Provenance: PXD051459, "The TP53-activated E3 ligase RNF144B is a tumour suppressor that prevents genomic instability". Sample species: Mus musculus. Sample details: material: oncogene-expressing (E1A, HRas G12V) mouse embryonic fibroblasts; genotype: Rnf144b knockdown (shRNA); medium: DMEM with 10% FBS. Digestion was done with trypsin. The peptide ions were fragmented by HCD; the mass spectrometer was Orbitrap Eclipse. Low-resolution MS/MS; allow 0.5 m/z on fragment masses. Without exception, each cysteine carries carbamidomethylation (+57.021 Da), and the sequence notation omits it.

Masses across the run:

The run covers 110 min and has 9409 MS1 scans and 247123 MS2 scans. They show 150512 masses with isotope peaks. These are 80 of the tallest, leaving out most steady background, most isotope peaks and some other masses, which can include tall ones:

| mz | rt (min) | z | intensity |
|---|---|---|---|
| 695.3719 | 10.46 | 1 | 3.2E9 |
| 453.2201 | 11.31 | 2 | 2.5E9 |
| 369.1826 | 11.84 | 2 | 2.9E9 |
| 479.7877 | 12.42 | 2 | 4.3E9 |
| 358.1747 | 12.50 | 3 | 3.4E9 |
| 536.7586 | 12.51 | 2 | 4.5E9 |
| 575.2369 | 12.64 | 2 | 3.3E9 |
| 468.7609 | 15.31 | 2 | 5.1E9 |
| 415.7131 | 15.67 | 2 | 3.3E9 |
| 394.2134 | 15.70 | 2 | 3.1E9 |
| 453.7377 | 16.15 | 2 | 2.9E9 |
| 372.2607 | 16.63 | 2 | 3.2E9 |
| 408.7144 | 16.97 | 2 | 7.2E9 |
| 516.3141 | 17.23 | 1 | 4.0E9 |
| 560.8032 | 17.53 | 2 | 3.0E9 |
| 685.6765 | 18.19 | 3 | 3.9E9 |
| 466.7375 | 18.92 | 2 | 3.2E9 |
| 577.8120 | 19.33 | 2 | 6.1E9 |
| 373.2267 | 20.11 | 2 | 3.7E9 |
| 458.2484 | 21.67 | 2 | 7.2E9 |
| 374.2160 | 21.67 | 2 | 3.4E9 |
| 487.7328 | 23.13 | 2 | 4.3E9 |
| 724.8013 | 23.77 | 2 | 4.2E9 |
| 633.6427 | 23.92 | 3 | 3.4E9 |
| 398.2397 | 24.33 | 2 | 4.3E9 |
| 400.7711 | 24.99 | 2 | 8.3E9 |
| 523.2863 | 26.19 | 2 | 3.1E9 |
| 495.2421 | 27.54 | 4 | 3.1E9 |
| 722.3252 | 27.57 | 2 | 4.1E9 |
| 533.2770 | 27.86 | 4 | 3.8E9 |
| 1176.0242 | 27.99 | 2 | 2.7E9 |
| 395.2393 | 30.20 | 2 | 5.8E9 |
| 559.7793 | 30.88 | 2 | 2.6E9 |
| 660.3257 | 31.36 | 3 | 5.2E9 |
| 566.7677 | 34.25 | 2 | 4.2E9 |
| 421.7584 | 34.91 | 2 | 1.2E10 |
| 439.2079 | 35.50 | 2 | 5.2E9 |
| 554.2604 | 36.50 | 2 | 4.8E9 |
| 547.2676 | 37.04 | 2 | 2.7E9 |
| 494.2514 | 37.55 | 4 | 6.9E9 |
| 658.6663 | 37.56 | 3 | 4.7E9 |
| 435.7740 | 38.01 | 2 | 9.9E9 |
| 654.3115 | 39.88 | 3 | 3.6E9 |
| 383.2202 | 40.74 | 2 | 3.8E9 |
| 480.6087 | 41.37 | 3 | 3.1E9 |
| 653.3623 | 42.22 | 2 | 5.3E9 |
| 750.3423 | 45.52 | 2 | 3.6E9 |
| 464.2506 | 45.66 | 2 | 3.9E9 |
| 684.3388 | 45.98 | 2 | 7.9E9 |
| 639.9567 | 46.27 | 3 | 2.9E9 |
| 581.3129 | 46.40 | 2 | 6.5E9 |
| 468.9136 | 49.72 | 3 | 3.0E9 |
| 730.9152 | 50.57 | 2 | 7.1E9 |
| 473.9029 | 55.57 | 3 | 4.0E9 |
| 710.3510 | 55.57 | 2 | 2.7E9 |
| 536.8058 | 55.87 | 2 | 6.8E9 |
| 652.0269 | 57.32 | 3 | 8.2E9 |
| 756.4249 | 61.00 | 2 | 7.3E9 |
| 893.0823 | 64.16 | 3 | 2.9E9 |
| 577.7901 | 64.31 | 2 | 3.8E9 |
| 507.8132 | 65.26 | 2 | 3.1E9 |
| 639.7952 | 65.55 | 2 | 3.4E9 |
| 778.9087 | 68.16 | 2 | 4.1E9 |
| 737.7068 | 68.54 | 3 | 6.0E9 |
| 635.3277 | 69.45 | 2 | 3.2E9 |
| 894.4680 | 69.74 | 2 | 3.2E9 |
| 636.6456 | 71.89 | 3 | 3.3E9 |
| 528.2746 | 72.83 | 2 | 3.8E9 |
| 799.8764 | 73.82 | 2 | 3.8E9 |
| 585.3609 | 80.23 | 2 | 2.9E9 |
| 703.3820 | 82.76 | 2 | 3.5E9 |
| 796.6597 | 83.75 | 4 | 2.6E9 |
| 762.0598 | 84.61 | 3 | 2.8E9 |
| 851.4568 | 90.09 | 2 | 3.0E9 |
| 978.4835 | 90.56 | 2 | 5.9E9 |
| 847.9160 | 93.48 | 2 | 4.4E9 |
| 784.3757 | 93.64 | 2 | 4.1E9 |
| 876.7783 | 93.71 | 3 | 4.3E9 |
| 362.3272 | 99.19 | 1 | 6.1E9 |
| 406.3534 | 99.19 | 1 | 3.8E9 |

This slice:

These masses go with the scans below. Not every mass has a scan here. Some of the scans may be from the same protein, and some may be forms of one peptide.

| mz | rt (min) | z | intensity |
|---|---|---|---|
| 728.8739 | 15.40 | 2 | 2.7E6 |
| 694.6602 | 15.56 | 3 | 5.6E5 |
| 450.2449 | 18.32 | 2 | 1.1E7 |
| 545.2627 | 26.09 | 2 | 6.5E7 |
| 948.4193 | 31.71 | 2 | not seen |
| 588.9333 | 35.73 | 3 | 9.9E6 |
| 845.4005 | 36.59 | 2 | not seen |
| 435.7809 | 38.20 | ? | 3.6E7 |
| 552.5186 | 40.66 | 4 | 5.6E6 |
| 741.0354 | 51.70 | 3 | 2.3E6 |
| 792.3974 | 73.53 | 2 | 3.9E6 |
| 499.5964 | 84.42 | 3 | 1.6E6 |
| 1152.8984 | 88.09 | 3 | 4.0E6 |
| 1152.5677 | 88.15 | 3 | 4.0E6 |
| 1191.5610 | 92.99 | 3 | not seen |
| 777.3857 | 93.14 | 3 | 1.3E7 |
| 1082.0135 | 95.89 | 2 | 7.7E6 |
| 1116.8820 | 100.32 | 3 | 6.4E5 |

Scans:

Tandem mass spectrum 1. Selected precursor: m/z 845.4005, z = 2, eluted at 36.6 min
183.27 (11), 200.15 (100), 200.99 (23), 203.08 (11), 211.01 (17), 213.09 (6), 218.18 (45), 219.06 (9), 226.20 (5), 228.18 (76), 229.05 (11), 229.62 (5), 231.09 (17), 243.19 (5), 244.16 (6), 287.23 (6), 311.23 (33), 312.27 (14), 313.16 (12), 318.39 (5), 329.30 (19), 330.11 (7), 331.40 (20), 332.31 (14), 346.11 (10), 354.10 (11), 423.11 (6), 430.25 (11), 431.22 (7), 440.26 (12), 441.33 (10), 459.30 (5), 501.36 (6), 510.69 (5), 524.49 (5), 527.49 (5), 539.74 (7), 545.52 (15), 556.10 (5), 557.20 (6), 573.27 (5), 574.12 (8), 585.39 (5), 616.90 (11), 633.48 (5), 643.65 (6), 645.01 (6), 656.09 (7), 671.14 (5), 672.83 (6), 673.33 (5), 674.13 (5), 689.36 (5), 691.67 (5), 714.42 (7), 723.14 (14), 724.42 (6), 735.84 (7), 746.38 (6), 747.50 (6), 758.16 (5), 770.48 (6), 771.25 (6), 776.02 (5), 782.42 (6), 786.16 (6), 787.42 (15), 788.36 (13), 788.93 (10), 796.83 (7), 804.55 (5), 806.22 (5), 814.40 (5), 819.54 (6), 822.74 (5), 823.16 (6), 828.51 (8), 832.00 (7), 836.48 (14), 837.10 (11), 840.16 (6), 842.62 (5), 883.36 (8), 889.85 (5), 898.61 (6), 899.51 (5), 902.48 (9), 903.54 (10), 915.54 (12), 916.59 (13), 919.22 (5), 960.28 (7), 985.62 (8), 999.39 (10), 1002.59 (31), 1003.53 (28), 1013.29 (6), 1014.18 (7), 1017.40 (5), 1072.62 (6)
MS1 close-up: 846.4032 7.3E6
Matched peaks: y2 +AK 218.18; y3 +I 331.40; y5 +DV 545.52; y7 +NQ 787.42; y8 +Q 915.54; y9 +S 1002.59; y11(2+) +DN(+0.98) 616.90; b2 +NL 228.18; b3 +T 329.30; b5 +ED 573.27; b8 +N(+0.98)SQ 903.54; b9 +N 1017.40; y7-NH3 770.48; b3-H2O 311.23; b4-H2O 440.26; b9-H2O 999.39; a2 200.15; a4 or y4 430.25; precursor-H2O(2+) 836.48
Top hit: NLTEDN(+0.98)SQNQDVIAK - 55%; NLTEDNSQN(+0.98)QDVIAK - 25%; NLTEDNSQ(+0.98)NQDVIAK - 5%
Positional isomers that this scan does not fully resolve.
From: Ataxin-10 (Atxn10, P28658)

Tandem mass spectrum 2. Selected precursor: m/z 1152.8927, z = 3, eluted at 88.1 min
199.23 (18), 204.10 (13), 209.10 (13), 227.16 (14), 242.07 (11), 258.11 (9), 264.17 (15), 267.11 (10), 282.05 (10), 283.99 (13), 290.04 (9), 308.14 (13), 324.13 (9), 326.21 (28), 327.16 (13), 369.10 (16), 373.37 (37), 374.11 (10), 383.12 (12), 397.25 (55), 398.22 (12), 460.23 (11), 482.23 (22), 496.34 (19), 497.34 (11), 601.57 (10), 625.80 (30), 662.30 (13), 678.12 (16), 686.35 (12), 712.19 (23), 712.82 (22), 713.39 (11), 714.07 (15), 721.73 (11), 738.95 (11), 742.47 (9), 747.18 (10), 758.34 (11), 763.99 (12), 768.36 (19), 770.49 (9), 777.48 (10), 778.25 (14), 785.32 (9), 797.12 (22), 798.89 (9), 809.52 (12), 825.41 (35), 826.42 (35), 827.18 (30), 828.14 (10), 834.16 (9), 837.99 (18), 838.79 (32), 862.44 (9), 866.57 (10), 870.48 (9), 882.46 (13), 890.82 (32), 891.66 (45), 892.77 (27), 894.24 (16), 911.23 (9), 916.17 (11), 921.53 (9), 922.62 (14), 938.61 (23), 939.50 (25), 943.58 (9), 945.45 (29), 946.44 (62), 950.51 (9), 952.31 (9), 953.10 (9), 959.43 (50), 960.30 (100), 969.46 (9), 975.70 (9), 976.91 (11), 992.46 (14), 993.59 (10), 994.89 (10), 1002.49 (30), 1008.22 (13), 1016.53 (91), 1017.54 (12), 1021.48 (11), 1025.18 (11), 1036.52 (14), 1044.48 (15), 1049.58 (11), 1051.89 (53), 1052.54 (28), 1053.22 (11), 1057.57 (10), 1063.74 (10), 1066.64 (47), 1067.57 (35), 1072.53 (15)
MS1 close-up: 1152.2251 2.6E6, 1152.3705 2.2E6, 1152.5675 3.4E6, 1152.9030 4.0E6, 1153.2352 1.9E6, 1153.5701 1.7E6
Matched peaks: y3 +CFR 482.23; y6 +ITE 825.41; y7 +L 938.61; y8 +Q(+0.98) 1067.57; b3 +STH 326.21; b4 +A 397.25; b5 +V 496.34; b8 +ELA 809.52; b9 +C 969.46; b15(2+) 826.42; b16(2+) +E 890.82; b17(2+) +H 959.43; b19(2+) +LA 1051.89; y7-NH3 921.53; y8-H2O 1049.58; b3-H2O 308.14; b4+i 398.22
Top hit: STHAVELACRDPSQVEHLASSLQ(+0.98)LITECFR at M+1 - 60%; STHAVELACRDPSQ(+0.98)VEHLASSLQLITECFR at M+1 - 25%
From: Ataxin-10 (Atxn10, P28658)

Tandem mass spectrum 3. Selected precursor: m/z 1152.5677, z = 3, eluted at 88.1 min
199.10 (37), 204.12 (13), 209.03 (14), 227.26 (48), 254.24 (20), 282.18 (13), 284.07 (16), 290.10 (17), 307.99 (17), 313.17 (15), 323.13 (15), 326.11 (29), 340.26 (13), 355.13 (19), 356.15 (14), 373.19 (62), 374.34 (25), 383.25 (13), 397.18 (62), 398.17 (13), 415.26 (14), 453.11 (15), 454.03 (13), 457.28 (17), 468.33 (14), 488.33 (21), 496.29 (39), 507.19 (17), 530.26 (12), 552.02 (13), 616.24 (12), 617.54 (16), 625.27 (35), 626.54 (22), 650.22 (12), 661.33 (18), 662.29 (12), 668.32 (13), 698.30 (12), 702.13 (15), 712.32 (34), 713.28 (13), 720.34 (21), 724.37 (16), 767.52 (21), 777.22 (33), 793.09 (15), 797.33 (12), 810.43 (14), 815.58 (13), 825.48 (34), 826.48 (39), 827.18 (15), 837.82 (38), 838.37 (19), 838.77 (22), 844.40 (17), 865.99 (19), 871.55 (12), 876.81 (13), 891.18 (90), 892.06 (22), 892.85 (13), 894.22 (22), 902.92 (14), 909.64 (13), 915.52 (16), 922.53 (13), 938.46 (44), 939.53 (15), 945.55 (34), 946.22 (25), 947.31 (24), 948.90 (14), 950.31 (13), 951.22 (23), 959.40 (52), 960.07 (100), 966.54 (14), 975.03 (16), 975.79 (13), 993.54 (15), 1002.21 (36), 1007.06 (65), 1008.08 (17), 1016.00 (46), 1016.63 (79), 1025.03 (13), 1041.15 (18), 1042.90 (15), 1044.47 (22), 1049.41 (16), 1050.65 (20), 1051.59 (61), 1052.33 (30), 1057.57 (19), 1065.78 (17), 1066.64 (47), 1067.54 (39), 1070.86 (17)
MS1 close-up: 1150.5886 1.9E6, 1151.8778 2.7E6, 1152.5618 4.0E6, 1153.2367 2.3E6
Matched peaks: y5 712.32; y6 +I 825.48; y7 +L 938.46; y8 +Q 1066.64; b3 +STH 326.11; b4 +A 397.18; b4(2+) 199.10; b5 +V 496.29; b6 +E 625.27; b6(2+) 313.17; b15(2+) 826.48; b16(2+) +E 891.18; b17(2+) +H 959.40; b19(2+) +LA 1051.59; b7-H2O 720.34; b18-H2O(2+) or y17-H2O(2+) 1007.06; y17(2+) or b18(2+) 1016.00; b4+i 398.17; y5+i 713.28; y7+i 939.53; y8+i 1067.54
Top hit: STHAVELACRDPSQVEHLASSLQLITECFR at M+1 - 95%
From: Ataxin-10 (Atxn10, P28658)

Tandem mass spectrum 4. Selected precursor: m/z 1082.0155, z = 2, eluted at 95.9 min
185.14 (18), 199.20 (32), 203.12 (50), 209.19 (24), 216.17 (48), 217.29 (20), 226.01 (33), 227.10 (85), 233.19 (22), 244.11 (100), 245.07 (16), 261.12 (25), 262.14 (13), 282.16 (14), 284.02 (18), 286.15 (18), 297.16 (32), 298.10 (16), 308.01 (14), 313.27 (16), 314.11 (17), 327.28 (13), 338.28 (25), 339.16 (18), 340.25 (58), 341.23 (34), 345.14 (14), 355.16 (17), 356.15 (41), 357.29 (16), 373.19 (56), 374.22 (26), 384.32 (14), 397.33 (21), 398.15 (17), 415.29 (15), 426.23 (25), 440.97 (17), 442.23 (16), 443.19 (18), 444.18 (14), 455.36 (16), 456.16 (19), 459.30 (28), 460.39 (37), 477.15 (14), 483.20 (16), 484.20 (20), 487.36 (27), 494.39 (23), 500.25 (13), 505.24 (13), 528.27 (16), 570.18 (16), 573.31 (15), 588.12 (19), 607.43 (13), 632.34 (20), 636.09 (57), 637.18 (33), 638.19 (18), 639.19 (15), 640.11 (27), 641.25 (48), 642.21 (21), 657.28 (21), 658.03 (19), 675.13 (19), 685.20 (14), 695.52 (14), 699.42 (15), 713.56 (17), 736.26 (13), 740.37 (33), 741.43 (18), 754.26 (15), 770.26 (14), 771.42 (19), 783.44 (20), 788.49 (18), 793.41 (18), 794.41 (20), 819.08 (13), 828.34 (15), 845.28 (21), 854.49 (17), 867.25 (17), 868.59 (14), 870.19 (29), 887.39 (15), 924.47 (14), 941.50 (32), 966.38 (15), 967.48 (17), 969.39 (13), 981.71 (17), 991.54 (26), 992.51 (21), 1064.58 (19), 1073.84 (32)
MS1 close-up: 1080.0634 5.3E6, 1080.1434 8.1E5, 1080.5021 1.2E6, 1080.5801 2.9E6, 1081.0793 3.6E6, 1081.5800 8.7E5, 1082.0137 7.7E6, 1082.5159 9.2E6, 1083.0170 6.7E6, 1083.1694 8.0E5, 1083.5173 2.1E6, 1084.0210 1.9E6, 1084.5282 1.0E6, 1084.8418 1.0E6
Matched peaks: y2 +FM 297.16; y6 783.44; y7 +A 854.49; y8 +H 991.54; b2 +NE 244.11; b3 +E 373.19; b4 +S 460.39; b8 887.39; b2-NH3 227.10; b3-H2O 355.16; b3-NH3 356.15; b4-H2O 442.23; b4-NH3 443.19; b5-H2O 570.18; b6-H2O 657.28; b7-NH3 771.42; a2 216.17; a3 345.14; b7 or y13(2+) 788.49; y8+i 992.51
Top hit: NEESQSIVWVHAFPELFM - 99%
From: Ataxin-10 (Atxn10, P28658)

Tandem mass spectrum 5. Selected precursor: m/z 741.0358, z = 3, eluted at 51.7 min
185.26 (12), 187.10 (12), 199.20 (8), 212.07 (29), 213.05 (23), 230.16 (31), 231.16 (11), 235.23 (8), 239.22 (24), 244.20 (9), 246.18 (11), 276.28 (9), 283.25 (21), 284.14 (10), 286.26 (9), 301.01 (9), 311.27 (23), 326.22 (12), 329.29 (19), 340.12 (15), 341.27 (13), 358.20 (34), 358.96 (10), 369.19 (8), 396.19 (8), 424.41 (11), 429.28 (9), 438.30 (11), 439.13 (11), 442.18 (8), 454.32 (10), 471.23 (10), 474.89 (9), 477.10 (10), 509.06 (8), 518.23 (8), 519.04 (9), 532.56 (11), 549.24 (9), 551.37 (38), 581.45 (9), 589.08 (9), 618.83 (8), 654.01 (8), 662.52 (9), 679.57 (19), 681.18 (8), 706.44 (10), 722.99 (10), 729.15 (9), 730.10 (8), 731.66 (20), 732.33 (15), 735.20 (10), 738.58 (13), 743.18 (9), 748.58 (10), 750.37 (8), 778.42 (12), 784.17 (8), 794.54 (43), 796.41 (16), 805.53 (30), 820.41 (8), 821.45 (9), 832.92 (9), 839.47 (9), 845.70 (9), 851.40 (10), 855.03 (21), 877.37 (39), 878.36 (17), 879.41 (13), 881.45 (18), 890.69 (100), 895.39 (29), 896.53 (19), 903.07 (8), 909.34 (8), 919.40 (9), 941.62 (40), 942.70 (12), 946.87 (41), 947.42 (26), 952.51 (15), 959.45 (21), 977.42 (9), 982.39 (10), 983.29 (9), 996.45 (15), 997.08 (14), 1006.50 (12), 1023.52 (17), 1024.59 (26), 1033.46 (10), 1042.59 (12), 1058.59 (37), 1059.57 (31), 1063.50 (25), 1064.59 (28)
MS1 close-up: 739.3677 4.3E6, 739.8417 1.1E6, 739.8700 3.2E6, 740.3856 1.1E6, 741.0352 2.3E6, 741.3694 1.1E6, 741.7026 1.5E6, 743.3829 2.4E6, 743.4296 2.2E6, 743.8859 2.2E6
Matched peaks: y3 +PNK 358.20; y4 +A 429.28; y9 941.62; y12(2+) +GHT 618.83; y15(2+) +DEE 805.53; y16(2+) +V 855.03; y17(2+) +A 890.69; y18(2+) +L 946.87; y19(2+) +V 996.45; b3 +GAT 230.16; b4 +V 329.29; b5 +L 442.18; y10 or b11 1042.59; y9+i 942.70
Top hit: GATVLAVDEEGHTPALACAPNK - 99%
From: Serine/threonine-protein phosphatase 6 regulatory ankyrin repeat subunit C (Ankrd52, Q8BTI7)

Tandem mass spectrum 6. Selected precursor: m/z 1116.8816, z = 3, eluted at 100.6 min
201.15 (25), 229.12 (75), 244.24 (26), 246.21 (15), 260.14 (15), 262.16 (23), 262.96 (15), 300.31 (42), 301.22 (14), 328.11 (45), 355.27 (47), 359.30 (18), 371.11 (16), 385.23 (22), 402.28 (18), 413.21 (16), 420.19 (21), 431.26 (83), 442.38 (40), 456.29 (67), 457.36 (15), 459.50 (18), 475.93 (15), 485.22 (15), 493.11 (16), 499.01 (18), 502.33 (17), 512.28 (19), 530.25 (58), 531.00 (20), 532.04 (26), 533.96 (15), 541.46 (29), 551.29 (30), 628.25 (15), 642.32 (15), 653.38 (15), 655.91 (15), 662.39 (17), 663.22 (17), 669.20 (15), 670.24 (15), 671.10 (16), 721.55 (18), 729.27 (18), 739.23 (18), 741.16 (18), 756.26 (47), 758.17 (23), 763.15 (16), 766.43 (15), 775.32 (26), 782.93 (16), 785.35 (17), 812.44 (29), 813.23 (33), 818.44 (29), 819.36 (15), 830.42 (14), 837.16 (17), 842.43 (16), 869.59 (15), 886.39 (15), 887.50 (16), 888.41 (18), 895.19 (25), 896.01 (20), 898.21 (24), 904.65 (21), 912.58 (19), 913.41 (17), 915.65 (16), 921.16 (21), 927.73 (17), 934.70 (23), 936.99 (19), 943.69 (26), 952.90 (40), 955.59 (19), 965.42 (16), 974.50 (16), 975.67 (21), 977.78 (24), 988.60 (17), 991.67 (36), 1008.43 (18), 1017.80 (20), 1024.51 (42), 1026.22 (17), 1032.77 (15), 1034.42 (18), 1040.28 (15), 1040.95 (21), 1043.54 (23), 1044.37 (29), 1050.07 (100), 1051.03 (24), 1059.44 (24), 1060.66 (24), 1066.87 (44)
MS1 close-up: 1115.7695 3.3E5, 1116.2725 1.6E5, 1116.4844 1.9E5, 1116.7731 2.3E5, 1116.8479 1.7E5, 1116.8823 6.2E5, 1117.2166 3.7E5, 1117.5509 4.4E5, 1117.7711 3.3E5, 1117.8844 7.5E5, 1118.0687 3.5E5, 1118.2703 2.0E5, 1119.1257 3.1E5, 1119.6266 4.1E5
Matched peaks: y2 +LK 260.14; y3 +C 420.19; y5 +EI 662.39; y6 +L 775.32; y7 +H 912.58; y16(2+) 887.50; y19(2+) +SGE 1024.51; b3 +SDP 300.31; b4 +M 431.26; b5 +V 530.25; b7 +QC 818.44; b4-H2O 413.21; b5-H2O 512.28
Top hit: SDPMVQCIIEESGEHIIAGAGELHLEICLK - 90%
From: Elongation factor 2 (Eef2, P58252)

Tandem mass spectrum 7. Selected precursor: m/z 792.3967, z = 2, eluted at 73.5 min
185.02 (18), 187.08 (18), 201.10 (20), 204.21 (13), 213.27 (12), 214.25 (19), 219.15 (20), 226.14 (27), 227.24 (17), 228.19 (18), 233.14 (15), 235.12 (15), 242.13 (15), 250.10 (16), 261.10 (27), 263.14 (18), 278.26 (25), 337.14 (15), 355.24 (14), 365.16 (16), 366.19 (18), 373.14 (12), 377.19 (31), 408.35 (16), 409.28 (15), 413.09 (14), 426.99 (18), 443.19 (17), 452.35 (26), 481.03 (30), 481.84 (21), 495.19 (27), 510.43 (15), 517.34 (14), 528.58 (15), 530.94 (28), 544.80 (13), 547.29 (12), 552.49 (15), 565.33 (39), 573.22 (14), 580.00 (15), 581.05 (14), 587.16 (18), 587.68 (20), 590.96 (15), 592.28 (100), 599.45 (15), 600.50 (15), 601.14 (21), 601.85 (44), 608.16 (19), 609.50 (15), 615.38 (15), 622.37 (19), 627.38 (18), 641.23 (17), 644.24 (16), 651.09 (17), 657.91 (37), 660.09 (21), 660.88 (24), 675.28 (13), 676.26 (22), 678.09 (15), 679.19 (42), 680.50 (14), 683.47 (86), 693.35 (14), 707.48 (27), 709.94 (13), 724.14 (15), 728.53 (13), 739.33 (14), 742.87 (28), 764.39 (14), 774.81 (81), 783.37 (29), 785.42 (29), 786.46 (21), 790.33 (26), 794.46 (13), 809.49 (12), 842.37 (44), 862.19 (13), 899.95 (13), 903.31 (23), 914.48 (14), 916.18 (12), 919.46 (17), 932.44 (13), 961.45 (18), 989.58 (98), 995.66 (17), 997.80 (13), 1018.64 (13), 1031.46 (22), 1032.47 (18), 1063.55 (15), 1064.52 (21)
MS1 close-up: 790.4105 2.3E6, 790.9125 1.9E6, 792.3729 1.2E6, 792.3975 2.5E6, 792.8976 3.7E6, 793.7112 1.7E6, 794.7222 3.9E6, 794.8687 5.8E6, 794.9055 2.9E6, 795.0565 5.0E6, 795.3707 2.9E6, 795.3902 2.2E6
Matched peaks: y2 +VT 219.15; y12(2+) 679.19; b3 +VAG 228.19; b4 +H 365.16; b5 +S 452.35; b6 +L 565.33; b7 +G 622.37; b8 +Y 785.42; b9 +G 842.37; b10 +F 989.58; b12(2+) +VN 601.85; b13(2+) +Y 683.47; b6-H2O 547.29; precursor-H2O(2+) 783.37
Top hit: VAGHSLGYGFVNYVT - 99%
From: ELAV-like protein 1 (Elavl1, P70372)

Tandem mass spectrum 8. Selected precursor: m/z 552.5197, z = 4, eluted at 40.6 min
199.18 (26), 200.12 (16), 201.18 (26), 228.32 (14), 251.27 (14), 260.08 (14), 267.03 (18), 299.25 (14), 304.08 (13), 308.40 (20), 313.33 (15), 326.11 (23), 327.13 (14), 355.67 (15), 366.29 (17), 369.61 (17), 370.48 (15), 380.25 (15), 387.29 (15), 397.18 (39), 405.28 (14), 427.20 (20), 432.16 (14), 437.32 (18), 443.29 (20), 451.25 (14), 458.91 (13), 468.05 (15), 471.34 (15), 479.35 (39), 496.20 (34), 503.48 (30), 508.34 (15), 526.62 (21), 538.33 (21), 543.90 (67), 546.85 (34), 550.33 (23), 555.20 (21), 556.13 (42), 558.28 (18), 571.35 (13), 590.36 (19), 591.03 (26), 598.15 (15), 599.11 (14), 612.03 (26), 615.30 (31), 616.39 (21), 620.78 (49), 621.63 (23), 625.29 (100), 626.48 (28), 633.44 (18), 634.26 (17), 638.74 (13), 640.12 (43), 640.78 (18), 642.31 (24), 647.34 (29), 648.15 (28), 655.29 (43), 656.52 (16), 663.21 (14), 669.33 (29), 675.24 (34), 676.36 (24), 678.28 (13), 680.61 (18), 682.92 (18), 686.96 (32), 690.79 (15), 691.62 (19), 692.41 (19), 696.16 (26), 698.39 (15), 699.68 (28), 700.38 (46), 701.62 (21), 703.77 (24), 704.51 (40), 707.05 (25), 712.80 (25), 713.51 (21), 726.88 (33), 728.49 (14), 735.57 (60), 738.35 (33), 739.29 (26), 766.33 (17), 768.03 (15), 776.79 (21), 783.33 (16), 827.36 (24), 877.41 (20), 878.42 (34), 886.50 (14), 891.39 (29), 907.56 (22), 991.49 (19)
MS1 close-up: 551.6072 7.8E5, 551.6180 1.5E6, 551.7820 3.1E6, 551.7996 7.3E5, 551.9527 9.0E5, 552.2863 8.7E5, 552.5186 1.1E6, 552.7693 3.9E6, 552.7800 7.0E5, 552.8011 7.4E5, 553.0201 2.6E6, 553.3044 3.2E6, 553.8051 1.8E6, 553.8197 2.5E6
Matched peaks: y4 427.20; y5 +E 556.13; y6 +V 655.29; y7 +Q 783.33; y13(2+) 735.57; b3 +STH 326.11; b4 +A 397.18; b4(2+) 199.18; b5 +V 496.20; b6 +E 625.29; b7 +L 738.35; b11(2+) 620.78; b12(2+) +P 669.33; b13(2+) +S 712.80; b14(2+) +Q 776.79; b17(3+) +VEH 640.12; y7-NH3 766.33; b6+i 626.48
Top hit: STHAVELACRDPSQVEHLAS - 99%
From: Ataxin-10 (Atxn10, P28658)

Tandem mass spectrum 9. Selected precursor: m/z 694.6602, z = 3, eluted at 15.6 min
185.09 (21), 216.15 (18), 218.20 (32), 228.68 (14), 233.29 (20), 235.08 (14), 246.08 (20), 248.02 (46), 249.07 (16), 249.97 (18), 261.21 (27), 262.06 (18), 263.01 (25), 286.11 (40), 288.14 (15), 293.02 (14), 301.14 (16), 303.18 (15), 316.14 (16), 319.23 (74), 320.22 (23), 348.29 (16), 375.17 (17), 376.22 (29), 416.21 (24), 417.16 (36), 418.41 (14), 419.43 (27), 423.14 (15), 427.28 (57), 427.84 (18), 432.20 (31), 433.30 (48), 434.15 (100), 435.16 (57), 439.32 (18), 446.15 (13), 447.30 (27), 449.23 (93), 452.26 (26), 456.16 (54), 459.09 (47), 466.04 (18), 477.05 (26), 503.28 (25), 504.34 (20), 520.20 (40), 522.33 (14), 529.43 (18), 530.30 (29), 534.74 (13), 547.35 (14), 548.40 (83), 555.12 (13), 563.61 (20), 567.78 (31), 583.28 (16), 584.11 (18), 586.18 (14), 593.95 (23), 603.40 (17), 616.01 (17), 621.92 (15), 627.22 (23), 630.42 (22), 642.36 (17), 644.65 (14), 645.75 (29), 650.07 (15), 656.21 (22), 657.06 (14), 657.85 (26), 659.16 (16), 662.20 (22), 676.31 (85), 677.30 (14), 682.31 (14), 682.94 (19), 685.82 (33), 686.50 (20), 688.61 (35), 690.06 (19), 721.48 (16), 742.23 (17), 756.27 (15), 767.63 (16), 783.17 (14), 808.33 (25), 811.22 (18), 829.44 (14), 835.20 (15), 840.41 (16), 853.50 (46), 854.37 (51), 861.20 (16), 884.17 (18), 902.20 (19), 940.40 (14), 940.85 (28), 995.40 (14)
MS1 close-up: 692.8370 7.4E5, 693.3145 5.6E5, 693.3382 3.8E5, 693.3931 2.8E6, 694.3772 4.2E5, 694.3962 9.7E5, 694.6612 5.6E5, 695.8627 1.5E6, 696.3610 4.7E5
Matched peaks: y3 +GSR 319.23; y4 +H 456.16; y6 +SV 642.36; y7 +N 756.27; y8 +P 853.50; y8(2+) 427.28; y10(2+) +QS 534.74; b3 +DSL 316.14; b8 829.44; b2-H2O 185.09; y9 or y18(2+) 940.40; precursor-H2O(3+) 688.61
Top hit: DSLSTHTSPSQSPNSVHGSR at M+1 - 98%
From: Rabenosyn-5 (Rbsn, Q80Y56)

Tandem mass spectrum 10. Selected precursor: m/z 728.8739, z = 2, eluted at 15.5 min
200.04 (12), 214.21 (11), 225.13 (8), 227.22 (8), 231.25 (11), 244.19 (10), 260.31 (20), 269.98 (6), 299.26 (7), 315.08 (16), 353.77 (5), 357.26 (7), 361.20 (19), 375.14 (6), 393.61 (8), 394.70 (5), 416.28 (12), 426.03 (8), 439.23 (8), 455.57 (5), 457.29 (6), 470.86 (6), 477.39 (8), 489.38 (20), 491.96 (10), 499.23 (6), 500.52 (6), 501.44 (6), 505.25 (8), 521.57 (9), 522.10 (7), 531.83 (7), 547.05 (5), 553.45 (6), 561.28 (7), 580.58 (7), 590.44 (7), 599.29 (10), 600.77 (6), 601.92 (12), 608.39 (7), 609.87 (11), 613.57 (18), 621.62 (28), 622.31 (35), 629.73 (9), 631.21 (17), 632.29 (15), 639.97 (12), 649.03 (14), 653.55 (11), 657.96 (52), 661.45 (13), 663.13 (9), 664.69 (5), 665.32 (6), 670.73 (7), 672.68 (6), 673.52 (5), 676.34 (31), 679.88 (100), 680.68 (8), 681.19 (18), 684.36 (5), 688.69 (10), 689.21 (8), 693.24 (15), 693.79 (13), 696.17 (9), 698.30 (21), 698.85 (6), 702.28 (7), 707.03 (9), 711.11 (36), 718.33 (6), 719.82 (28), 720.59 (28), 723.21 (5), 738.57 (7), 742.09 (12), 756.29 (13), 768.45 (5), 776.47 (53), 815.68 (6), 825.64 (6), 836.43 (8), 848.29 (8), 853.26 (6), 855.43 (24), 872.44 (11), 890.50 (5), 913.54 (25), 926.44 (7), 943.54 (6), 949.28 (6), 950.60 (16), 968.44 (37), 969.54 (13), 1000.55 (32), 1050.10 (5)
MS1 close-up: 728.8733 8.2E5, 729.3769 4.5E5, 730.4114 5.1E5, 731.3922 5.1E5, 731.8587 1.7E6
Matched peaks: y2 +IK 260.31; y3 +T 361.20; y4 +Q 489.38; y6 +SI 689.21; y7 +S 776.47; y8 +H 913.54; y9 +S 1000.55; y11(2+) +QD 622.31; y12(2+) +A 657.96; b3 +AAA 214.21; b7 681.19; b8 +S 768.45; b9 +S 855.43; b10 +I 968.44; b5-H2O 439.23; precursor-H2O(2+) 719.82; b10+i 969.54
Top hit: AAAQDSHSSIQTIK - 99%
From: RB1-inducible coiled-coil protein 1 (Rb1cc1, Q9ESK9)

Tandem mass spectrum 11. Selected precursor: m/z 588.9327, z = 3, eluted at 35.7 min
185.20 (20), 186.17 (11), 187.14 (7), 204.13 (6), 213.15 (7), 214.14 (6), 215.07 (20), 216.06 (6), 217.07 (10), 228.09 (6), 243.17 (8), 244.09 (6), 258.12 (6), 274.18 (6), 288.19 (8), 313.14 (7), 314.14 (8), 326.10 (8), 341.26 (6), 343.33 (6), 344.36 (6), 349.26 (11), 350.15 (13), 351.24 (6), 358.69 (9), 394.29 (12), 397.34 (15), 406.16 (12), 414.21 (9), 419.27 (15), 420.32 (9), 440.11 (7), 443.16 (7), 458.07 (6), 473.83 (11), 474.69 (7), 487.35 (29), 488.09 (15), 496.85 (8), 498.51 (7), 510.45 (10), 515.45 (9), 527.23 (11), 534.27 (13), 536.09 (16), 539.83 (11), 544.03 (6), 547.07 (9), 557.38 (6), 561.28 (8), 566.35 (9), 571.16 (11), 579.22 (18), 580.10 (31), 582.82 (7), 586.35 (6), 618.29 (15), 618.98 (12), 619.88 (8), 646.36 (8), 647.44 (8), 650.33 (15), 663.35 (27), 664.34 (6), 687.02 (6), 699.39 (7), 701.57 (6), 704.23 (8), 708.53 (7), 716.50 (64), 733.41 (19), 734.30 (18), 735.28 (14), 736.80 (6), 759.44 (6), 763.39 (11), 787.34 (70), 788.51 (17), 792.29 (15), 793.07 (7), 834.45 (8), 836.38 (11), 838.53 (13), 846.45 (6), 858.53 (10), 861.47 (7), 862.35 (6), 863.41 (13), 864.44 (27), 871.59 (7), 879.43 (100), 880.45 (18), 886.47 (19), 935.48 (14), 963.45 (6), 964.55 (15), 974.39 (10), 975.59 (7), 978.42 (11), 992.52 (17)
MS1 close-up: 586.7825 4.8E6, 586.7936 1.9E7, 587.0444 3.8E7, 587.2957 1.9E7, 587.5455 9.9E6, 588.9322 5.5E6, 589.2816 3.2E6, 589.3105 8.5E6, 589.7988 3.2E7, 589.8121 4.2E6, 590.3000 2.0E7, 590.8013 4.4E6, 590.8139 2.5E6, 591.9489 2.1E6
Matched peaks: y2 +LR 288.19; y3 +M 419.27; y4 +D 534.27; y5 +E 663.35; y6 +E 792.29; y7 +S 879.43; y8 +V 978.42; y10(2+) +DA 582.82; b7 716.50; b7(2+) 358.69; b8 +A 787.34; b8(2+) 394.29; b9 +V 886.47; y5-NH3 646.36; y7-H2O 861.47; b3-H2O 341.26; b5-NH3 527.23; b4 or b10(2+) 487.35; y5+i 664.34; b8+i 788.51; y7+i 880.45
Top hit: RSDQGGDAVSEEDMLR - 99%
From: Ataxin-3 (Atxn3, Q9CVD2)

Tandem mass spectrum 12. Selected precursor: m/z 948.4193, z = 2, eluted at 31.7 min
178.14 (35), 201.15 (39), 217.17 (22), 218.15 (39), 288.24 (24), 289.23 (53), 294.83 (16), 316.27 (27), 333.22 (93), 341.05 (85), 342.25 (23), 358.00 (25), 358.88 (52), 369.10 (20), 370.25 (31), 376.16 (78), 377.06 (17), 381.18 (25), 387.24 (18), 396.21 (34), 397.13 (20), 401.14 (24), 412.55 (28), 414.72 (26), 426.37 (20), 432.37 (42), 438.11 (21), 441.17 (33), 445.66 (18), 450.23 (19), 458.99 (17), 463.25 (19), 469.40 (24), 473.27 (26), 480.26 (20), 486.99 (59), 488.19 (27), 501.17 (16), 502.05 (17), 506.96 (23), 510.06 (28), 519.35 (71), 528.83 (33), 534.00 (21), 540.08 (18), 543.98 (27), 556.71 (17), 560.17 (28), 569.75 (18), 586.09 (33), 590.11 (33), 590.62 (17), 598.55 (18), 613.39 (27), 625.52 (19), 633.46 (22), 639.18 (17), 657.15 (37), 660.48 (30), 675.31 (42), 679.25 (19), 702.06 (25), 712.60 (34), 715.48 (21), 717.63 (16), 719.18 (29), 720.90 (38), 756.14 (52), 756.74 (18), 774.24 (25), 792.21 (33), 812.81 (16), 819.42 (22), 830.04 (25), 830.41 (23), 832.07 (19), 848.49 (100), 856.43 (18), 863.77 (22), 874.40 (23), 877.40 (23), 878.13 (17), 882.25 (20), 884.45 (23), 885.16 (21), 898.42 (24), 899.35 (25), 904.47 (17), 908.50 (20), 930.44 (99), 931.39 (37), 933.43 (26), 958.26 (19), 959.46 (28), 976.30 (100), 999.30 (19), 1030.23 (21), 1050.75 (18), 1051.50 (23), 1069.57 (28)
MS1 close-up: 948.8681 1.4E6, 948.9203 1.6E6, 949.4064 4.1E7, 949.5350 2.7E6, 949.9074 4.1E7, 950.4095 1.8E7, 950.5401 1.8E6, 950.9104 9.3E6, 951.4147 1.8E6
Matched peaks: y2 +AK 218.15; y3 +D 333.22; y4 +V 432.37; y5 +S 519.35; y6 +A 590.11; y8 +EE 848.49; y9 +Q 976.30; b2 +ES 217.17; b7 792.21; b6-H2O 675.31; b7-H2O 774.24
Top hit: ESCQSTVQQEEASVDAK - 99%
From: RB1-inducible coiled-coil protein 1 (Rb1cc1, Q9ESK9)

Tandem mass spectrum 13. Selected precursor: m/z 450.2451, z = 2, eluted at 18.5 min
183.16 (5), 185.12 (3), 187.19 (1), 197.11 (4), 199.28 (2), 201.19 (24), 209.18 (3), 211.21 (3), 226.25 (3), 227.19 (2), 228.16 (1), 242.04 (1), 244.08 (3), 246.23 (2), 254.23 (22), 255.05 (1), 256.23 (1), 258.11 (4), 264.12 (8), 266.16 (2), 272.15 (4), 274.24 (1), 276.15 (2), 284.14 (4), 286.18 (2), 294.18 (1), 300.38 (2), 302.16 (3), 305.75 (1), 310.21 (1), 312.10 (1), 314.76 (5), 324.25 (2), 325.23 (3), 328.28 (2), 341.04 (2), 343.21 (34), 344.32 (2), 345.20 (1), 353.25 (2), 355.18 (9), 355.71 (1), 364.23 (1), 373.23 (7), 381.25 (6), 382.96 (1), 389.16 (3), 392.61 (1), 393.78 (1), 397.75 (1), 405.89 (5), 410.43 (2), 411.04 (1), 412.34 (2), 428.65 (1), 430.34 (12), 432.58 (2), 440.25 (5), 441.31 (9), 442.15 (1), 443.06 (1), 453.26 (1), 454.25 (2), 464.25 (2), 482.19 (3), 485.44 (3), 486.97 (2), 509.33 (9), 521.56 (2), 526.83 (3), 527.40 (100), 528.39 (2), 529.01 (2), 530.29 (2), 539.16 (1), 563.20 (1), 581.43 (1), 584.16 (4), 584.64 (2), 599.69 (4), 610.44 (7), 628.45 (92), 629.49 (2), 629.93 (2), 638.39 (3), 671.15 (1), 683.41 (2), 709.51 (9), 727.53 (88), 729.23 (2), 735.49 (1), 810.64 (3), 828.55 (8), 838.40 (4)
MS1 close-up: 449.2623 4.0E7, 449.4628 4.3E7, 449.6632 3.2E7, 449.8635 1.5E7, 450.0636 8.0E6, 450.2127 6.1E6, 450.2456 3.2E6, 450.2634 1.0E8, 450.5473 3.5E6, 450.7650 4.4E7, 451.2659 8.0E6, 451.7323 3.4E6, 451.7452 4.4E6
Matched peaks: y4 373.23; y7 +SAP 628.45; y9 +SL 828.55; b5 430.34; b6 +P 527.40; b8 +TV 727.53; b6-H2O 509.33; b8-H2O 709.51; b3-H2O or y3-H2O 254.23; precursor-H2O(2+) 441.31; b6+i 528.39; y7+i 629.49
Top hit: ASLSAPTVGP - 98%
From: Non-structural maintenance of chromosomes element 3 homolog (Nsmce3, Q9CPR8)

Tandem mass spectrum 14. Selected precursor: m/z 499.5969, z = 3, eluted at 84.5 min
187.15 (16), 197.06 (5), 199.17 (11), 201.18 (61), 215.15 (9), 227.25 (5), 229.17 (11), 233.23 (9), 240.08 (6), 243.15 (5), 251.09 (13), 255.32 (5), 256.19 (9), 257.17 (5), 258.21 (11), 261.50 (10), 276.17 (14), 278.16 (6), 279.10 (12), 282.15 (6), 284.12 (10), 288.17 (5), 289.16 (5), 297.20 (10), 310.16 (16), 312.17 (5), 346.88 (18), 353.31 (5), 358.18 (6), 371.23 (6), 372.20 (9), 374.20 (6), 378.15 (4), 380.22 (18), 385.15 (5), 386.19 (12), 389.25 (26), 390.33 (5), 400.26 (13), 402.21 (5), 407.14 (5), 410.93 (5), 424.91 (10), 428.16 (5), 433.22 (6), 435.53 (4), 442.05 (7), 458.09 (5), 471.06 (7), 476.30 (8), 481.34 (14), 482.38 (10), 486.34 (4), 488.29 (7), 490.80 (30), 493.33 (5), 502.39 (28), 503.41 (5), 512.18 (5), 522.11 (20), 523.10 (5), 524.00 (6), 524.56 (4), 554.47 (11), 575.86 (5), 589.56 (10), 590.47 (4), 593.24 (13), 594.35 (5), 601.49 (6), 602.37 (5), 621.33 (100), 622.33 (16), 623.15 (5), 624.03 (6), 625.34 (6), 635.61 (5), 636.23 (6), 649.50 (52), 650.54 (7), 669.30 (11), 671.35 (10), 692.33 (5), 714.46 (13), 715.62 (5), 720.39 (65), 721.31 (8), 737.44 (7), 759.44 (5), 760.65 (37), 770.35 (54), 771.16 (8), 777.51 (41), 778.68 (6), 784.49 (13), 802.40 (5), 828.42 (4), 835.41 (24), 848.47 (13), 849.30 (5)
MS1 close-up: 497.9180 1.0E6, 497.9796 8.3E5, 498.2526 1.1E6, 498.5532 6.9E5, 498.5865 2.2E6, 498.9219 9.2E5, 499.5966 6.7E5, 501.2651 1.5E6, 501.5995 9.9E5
Matched peaks: y2 +EK 276.17; y4 +LL 502.39; y5 +F 649.50; y6 +Q 777.51; b3 +N(+0.98)GH 310.16; b4 +P 407.14; b6 +DV 621.33; b7 +V 720.39; b8 +Q 848.47; b8(2+) 424.91; y2-H2O 258.21; a3 282.15; y4+i 503.41; b6+i 622.33; y5+i 650.54; b7+i 721.31; y6+i 778.68; b8+i 849.30
Top hit: N(+0.98)GHPDVVQFLLEK - 95%
From: NAD-capped RNA hydrolase NUDT12 (Nudt12, Q9DCN1)

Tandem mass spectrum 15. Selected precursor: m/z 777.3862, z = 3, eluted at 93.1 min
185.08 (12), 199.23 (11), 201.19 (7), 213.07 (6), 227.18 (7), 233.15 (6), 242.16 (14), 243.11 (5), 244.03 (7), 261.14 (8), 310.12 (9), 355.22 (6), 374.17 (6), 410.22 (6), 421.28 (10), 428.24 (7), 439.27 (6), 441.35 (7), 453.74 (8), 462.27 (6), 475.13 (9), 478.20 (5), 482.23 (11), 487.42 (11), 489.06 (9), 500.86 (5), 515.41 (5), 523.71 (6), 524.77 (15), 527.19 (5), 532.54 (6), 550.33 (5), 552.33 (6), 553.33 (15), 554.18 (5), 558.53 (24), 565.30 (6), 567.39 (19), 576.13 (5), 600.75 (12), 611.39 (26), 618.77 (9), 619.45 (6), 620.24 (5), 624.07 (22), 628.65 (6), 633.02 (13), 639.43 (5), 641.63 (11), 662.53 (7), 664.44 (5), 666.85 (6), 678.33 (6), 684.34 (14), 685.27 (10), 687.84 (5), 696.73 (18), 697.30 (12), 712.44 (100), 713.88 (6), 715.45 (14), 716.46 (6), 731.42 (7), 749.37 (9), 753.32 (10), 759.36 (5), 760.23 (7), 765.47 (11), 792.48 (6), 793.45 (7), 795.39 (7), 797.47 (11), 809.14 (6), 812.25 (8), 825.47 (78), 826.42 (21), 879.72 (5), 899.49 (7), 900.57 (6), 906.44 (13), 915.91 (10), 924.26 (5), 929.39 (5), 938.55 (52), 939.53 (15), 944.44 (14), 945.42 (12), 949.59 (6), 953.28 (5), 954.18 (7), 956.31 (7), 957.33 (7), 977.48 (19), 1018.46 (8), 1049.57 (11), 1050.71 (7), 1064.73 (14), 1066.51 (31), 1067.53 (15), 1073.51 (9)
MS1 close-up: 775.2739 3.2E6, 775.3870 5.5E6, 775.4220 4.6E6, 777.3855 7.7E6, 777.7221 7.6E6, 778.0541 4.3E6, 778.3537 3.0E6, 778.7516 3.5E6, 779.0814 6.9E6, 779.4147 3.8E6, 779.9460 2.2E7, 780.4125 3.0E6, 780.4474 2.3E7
Matched peaks: y3 +CFR 482.23; y4 +E 611.39; y5 +T 712.44; y6 +I 825.47; y7 +L 938.55; y8 +Q 1066.51; b2 +DP 213.07; b4 +SQ 428.24; b5 +V 527.19; b7 +EH 793.45; b8 +L 906.44; b9 +A 977.48; b10 +S 1064.73; b12(2+) +SL 633.02; b13(2+) +Q 697.30; b14(2+) +L 753.32; y8-NH3 1049.57; b4-H2O 410.22; b11-H2O(2+) 567.39; b12-H2O(2+) 624.07; a2 185.08; a7 765.47; y6+i 826.42; y7+i 939.53; y8-NH3+i 1050.71; y8+i 1067.53
Top hit: DPSQVEHLASSLQLITECFR - 99%
From: Ataxin-10 (Atxn10, P28658)

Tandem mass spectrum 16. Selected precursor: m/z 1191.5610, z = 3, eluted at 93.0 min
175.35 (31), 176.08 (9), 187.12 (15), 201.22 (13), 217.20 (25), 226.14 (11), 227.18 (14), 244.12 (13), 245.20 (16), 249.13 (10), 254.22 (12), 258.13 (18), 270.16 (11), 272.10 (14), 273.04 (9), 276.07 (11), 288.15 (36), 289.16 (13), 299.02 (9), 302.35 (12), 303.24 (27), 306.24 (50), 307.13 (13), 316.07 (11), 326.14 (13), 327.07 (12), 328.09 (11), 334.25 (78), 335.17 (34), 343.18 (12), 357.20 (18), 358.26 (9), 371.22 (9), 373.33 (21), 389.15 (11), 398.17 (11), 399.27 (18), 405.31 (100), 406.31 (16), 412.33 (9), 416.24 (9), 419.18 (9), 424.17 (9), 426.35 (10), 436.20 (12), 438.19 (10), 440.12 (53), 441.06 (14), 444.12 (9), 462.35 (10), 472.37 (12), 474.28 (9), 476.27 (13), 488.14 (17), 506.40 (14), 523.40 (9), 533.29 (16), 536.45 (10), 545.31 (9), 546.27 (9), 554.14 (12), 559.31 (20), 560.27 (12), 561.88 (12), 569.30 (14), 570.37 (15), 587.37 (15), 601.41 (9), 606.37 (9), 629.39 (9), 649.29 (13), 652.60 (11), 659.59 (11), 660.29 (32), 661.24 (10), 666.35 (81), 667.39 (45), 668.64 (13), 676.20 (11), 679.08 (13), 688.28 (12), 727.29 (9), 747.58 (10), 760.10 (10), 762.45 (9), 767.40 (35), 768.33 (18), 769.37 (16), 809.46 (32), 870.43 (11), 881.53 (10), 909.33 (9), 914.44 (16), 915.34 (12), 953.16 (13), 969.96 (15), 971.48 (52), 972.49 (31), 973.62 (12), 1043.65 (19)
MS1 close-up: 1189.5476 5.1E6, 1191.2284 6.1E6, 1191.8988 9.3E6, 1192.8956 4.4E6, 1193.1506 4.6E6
Matched peaks: y1 +R 175.35; y2 +Q 303.24; y3 +H 440.12; y4 +E 569.30; y5 +P 666.35; y6 +T 767.40; y7 +F 914.44; y8 +G 971.48; y17(2+) 1043.65; b2 +FW 334.25; b3 +A 405.31; b5-H2O 587.37; a2 306.24; b3+i 406.31; y3+i 441.06; y5+i 667.39; y6+i 768.33; y8+i 972.49
Top hit: FWAVTAENEPTAGLFTGYPFQ(+0.98)CLGFTPEHQR - 35%
From: Lysosomal acid glucosylceramidase (Gba1, P17439), if the peptide is right

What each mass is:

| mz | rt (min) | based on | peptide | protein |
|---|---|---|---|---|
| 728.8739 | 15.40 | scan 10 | AAAQDSHSSIQTIK | Rb1cc1 |
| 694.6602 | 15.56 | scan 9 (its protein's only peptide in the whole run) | DSLSTHTSPSQSPNSVHGSR at M+1 | Rbsn (rests on one peptide) |
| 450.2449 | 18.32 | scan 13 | ASLSAPTVGP | Nsmce3 |
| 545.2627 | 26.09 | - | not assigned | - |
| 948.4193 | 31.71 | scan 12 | ESCQSTVQQEEASVDAK | Rb1cc1 |
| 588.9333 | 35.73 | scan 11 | RSDQGGDAVSEEDMLR | Atxn3 |
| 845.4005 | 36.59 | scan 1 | NLTEDN(+0.98)SQNQDVIAK (site uncertain) | Atxn10 |
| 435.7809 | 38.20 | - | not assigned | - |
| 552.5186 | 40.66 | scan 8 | STHAVELACRDPSQVEHLAS | Atxn10 |
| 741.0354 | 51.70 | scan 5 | GATVLAVDEEGHTPALACAPNK | Ankrd52 |
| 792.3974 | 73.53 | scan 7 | VAGHSLGYGFVNYVT | Elavl1 |
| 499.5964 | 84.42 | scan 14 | N(+0.98)GHPDVVQFLLEK | Nudt12 |
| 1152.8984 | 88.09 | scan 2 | STHAVELACRDPSQVEHLASSLQ(+0.98)LITECFR at M+1 (uncertain) | Atxn10 |
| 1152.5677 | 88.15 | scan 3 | STHAVELACRDPSQVEHLASSLQLITECFR at M+1 | Atxn10 |
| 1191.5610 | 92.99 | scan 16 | FWAVTAENEPTAGLFTGYPFQ(+0.98)CLGFTPEHQR (only a guess) | Gba1, if the peptide is right |
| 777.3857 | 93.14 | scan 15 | DPSQVEHLASSLQLITECFR | Atxn10 |
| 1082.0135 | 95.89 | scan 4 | NEESQSIVWVHAFPELFM | Atxn10 |
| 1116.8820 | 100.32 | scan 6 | SDPMVQCIIEESGEHIIAGAGELHLEICLK | Eef2 |

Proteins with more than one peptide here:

- Scans 1, 2, 3, 4, 8 and 15: 5 peptides of Ataxin-10 (Atxn10, P28658). These scans cover residues 57-86, 146-163 and 424-438 of its 475 residues.
- Scans 10 and 12: 2 peptides of RB1-inducible coiled-coil protein 1 (Rb1cc1, Q9ESK9). These scans cover residues 280-296 and 802-815 of its 1588 residues.